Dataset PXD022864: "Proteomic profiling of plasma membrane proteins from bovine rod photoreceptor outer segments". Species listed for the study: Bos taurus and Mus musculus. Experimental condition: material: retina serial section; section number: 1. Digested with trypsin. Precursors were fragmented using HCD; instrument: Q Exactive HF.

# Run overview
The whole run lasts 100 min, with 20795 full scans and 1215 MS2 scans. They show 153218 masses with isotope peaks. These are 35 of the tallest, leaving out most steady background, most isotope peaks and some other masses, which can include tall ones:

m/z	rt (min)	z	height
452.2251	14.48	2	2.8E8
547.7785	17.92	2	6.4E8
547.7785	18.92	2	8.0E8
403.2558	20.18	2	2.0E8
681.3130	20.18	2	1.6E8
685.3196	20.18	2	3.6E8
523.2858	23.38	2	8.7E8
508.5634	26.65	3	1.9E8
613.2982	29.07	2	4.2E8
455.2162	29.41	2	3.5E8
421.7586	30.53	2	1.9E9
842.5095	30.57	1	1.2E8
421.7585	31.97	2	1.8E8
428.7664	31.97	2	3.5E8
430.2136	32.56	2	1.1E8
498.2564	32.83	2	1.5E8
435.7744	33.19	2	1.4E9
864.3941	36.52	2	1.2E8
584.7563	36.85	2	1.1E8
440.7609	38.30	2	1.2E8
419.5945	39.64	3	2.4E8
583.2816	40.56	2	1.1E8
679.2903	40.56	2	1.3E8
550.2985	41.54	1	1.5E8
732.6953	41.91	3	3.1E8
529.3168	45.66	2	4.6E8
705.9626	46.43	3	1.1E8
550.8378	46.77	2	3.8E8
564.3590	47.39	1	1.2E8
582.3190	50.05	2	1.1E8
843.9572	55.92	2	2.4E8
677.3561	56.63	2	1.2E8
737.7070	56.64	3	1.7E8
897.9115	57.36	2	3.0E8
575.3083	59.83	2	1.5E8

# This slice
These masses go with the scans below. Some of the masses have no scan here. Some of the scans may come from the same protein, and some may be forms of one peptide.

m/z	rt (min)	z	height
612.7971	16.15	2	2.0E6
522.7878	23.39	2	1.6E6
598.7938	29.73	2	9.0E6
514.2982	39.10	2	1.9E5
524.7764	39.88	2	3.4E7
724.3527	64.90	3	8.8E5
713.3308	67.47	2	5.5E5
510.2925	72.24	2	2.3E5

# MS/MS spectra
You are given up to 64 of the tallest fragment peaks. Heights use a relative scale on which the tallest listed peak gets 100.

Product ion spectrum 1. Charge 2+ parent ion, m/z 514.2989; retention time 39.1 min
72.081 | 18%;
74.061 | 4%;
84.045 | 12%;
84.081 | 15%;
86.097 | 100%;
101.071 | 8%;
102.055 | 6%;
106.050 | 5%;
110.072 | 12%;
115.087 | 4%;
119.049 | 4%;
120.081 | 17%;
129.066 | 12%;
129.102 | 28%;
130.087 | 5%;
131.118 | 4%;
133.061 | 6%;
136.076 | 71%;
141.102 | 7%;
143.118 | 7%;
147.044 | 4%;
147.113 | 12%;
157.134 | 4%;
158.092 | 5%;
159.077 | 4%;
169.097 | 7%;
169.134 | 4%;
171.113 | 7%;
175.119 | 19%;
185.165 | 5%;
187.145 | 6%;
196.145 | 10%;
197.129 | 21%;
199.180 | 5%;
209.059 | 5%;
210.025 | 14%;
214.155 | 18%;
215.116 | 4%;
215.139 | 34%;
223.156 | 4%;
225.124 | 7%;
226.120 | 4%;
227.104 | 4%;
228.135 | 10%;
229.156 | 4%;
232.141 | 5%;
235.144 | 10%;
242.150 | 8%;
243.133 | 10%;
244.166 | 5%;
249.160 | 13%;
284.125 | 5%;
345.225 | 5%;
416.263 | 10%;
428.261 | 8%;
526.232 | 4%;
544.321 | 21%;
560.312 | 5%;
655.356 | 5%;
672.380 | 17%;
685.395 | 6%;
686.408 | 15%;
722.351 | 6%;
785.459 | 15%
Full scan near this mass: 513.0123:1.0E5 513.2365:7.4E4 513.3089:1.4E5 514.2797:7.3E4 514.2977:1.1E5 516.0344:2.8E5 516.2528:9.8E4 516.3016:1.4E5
Annotation:
y2: 232.141
y3: 345.225
y4: 416.263
y5: 544.321
y6: 672.380
y7: 785.459
b2: 243.133
y2-NH3: 215.116
y6-NH3: 655.356
b2-H2O: 225.124
a1: 102.055
a2: 215.139
imm. E-H2O: 84.045
imm. L/I: 86.097
imm. Q: 101.071
Best hit: EILQQALRG (confidence 99%)
From: Retinol-binding protein 3 (Rbp3, P49194)

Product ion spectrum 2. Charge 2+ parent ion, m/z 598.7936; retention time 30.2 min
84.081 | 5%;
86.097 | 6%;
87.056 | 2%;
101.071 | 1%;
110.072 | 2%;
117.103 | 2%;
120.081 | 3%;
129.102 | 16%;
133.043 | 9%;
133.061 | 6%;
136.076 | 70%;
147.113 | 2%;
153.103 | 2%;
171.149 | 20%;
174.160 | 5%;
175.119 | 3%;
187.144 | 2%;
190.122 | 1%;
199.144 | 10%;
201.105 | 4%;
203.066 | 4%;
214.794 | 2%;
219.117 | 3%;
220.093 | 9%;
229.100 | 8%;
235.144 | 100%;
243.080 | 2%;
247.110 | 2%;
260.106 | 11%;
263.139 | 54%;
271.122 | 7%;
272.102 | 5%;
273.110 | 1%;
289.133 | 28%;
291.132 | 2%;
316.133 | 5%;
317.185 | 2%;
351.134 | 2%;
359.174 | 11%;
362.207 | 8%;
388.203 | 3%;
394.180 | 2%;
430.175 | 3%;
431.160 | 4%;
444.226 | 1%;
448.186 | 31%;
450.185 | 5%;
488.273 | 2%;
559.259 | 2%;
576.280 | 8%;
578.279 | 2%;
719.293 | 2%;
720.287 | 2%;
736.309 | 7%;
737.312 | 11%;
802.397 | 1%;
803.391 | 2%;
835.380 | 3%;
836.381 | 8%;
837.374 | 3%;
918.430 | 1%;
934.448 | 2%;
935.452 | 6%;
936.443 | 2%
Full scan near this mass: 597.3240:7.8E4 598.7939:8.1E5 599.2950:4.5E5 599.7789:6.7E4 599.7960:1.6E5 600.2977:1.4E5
Annotation:
y1: 133.061
y2: 220.093
y3: 351.134
y4: 448.186
y5: 576.280
y6: 736.309
y7: 835.380
y8: 934.448
b2: 263.139
b3: 362.207
y2-NH3: 203.066
y4-H2O: 430.175
y4-NH3: 431.160
y5-NH3: 559.259
a2: 235.144
internal-VV-CO: 171.149
internal-VV: 199.144
internal-PM-CO: 201.105
internal-PM: 229.100
internal-VC(cam): 260.106
internal-C(cam)K: 289.133
internal-PMS: 316.133
internal-VVC(cam): 359.174
internal-VC(cam)K: 388.203
internal-KPMS: 444.226
imm. K-NH3: 84.081
imm. N: 87.056
imm. C(cam): 133.043
imm. Y: 136.076
Best hit: YVVVC(cam)KPMSN (confidence 99%)
From: Rhodopsin (Rho, P15409)

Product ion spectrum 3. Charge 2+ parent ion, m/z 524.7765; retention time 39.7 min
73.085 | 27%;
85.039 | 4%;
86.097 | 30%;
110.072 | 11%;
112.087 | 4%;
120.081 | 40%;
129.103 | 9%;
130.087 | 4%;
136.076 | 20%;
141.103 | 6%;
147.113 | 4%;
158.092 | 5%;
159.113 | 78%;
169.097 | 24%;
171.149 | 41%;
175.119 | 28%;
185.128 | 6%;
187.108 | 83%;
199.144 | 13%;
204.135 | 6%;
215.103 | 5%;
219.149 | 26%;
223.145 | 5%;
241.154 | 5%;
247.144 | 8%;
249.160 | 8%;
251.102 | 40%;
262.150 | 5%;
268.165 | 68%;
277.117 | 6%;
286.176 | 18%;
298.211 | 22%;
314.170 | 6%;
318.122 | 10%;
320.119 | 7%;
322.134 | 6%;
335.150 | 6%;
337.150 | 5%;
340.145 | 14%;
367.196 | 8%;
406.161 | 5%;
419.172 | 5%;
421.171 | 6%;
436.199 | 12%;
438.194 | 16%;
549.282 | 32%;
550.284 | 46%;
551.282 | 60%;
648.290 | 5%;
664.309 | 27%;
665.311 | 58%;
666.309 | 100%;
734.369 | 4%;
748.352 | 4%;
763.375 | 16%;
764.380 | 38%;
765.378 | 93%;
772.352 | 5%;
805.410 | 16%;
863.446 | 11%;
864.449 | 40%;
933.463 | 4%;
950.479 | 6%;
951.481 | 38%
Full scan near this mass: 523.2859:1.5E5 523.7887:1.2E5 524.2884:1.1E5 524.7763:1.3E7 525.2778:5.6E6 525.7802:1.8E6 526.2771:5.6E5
Annotation:
y1: 175.119
y2: 262.150
y6: 763.375
b2: 187.108
b3: 286.176
y1-NH3: 158.092
b2-H2O: 169.097
b3-H2O: 268.165
a2: 159.113
imm. R-NH3: 112.087
Best hit: SVVKM(ox)PESR (confidence 95%)
From: Protein STPG3 (Stpg3, A2RSX4)

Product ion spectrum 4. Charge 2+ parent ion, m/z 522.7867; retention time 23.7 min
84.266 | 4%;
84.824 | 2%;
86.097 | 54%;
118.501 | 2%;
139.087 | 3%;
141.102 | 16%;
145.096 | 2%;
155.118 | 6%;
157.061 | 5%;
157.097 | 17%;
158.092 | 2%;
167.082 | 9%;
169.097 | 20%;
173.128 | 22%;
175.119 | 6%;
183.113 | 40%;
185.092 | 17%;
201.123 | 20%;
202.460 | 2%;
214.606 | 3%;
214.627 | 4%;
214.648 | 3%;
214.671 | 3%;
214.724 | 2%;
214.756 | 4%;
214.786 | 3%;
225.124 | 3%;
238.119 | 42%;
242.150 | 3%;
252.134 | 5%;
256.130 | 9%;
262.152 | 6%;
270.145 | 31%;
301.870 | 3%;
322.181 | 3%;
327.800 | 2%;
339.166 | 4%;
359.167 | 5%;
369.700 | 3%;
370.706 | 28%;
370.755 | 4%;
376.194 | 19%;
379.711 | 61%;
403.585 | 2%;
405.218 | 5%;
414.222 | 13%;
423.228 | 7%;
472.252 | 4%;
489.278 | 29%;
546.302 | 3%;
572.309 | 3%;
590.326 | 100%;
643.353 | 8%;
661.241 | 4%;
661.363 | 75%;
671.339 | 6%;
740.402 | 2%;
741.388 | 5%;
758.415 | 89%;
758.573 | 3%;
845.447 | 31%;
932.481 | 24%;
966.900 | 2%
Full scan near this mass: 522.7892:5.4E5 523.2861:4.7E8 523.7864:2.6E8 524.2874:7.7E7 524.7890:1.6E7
Annotation: -
Best hit: no peptide assigned

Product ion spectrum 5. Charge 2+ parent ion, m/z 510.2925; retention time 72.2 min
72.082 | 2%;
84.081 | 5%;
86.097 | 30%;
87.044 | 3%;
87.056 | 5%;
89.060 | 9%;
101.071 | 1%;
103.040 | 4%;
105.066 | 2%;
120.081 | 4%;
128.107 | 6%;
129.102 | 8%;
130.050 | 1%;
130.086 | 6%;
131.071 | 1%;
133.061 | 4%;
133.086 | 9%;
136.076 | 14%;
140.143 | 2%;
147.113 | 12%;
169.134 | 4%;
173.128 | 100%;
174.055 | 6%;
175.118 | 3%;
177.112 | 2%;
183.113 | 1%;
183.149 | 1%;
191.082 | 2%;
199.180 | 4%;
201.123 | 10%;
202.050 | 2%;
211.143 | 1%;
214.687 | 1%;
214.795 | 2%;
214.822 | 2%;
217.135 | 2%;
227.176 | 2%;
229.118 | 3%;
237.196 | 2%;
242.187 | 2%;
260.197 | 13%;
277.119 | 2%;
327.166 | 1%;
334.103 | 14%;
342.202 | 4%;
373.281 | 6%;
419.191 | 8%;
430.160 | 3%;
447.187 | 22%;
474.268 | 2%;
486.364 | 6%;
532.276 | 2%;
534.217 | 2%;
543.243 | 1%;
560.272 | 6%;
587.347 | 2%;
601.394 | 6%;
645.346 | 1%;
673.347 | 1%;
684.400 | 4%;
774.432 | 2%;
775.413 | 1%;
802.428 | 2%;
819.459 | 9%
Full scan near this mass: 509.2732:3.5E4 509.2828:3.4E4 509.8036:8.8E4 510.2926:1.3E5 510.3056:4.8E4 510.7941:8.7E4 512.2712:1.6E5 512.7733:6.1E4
Annotation:
y1: 147.113
y2: 260.197
y3: 373.281
y4: 486.364
y5: 601.394
y6: 819.459
b2: 201.123
b3: 419.191
b4: 534.217
y1-H2O: 129.102
y1-NH3: 130.086
y2-H2O: 242.187
y6-NH3: 802.428
b2-H2O: 183.113
a2: 173.128
internal-LL-CO: 199.180
internal-LL: 227.176
internal-DL: 229.118
internal-W(diox)D: 334.103
internal-DLL: 342.202
internal-IW(diox)D: 447.187
internal-IW(diox)DL: 560.272
imm. K-NH3: 84.081
imm. L/I: 86.097
Best hit: SIW(diox)DLLLK (confidence 85%)
From: Retinal-specific phospholipid-transporting ATPase ABCA4 (Abca4, O35600) (or a close relative)

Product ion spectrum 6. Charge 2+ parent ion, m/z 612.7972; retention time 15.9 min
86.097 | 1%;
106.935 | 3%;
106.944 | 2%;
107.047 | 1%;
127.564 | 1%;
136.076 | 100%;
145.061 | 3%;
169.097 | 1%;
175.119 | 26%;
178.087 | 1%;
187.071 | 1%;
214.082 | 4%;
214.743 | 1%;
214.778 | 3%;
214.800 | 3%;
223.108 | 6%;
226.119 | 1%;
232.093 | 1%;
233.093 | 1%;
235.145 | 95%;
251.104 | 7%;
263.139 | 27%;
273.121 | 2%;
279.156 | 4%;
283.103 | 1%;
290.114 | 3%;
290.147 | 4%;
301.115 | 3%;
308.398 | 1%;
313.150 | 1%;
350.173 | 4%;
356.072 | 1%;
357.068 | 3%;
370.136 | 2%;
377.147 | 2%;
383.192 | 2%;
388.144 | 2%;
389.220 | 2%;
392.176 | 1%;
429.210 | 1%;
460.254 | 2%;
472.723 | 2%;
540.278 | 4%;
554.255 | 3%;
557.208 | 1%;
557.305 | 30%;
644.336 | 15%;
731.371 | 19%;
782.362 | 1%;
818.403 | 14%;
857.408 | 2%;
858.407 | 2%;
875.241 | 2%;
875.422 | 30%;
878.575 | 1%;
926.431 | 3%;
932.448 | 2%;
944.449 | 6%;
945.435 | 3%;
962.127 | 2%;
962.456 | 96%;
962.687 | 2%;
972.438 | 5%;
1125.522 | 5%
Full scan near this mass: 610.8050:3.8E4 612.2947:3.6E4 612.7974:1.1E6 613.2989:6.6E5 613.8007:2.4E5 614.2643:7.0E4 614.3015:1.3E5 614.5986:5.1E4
Annotation:
y1: 175.119
y2: 290.147
y3: 389.220
y4: 460.254
y5: 557.305
y6: 644.336
y7: 731.371
y8: 818.403
y9: 875.422
y10: 962.456
y11: 1125.522
b2: 263.139
b3: 350.173
y2-NH3: 273.121
y5-NH3: 540.278
y9-H2O: 857.408
y9-H2O(2+): 429.210
y10-H2O: 944.449
y10-NH3: 945.435
y10-H2O(2+): 472.723
y11-H2O(2+): 554.255
a2: 235.145
internal-SG: 145.061
internal-PA: 169.097
internal-SGS-H2O: 214.082
internal-YS-CO: 223.108
internal-SGS: 232.093
internal-YS-H2O: 233.093
internal-YS: 251.104
internal-PAVD: 383.192
imm. Y: 136.076
y9-H2O iso1: 858.407
Best hit: VYSGSSSPAVDR (confidence 99%)
From: Retinal-specific phospholipid-transporting ATPase ABCA4 (Abca4, O35600)

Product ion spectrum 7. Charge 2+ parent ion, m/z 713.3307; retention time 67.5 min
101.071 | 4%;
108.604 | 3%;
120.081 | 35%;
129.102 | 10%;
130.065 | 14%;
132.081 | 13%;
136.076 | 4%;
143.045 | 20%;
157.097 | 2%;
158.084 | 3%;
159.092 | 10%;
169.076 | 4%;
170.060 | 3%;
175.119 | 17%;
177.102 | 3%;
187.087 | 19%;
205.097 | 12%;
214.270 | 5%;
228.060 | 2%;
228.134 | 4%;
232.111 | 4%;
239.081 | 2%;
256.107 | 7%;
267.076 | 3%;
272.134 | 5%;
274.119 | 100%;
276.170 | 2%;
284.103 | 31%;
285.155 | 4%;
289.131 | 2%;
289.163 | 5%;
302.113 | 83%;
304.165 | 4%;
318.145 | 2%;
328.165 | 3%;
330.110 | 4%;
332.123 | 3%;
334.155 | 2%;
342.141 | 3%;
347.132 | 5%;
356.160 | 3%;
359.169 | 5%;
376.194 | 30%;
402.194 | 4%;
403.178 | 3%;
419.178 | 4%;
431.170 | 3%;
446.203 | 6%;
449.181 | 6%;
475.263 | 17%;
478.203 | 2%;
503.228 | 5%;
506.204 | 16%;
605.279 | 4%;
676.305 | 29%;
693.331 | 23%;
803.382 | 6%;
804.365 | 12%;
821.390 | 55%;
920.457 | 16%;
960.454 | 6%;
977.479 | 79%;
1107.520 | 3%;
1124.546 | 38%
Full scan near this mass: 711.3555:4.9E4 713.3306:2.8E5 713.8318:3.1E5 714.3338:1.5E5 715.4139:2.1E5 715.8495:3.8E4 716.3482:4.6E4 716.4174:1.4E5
Annotation:
y1: 175.119
y2: 289.163
y3: 376.194
y4: 475.263
y5: 693.331
y6: 821.390
y7: 920.457
y8: 977.479
y9: 1124.546
b2: 302.113
b3: 449.181
b4: 506.204
y2-NH3: 272.134
y3-NH3: 359.169
y5-NH3: 676.305
y6-H2O: 803.382
y6-NH3: 804.365
y6-H2O(2+): 402.194
y8-NH3: 960.454
y9-NH3: 1107.520
b2-H2O: 284.103
b3-H2O: 431.170
a2: 274.119
internal-GV-CO: 129.102
internal-GV: 157.097
internal-FG-CO: 177.102
internal-FG: 205.097
internal-VQ: 228.134
internal-GVQ: 285.155
internal-FGV: 304.165
internal-W(diox)V: 318.145
internal-WF: 334.155
internal-VQW(diox): 446.203
internal-GVQW(diox): 503.228
imm. Q: 101.071
imm. F: 120.081
imm. W: 159.092
Best hit: DWFGVQW(diox)VSNR (confidence 90%)
From: Rod outer segment membrane protein 1 (Rom1, P32958)

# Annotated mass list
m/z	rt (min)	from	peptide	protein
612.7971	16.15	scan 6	VYSGSSSPAVDR	Abca4
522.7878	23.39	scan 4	not assigned	-
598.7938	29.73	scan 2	YVVVC(cam)KPMSN	Rho
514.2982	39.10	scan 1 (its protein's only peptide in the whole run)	EILQQALRG	Rbp3 (rests on one peptide)
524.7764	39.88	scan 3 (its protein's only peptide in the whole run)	SVVKM(ox)PESR	Stpg3 (rests on one peptide)
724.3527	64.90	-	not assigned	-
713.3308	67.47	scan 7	DWFGVQW(diox)VSNR	Rom1
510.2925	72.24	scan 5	SIW(diox)DLLLK	Abca4 (or a close relative)

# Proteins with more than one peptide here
- Scans 5 and 6: 2 peptides of Retinal-specific phospholipid-transporting ATPase ABCA4 (Abca4, O35600). These scans cover residues 1099-1106 and 1945-1956 of its 2310 residues. 1 of the peptides could also come from a close relative.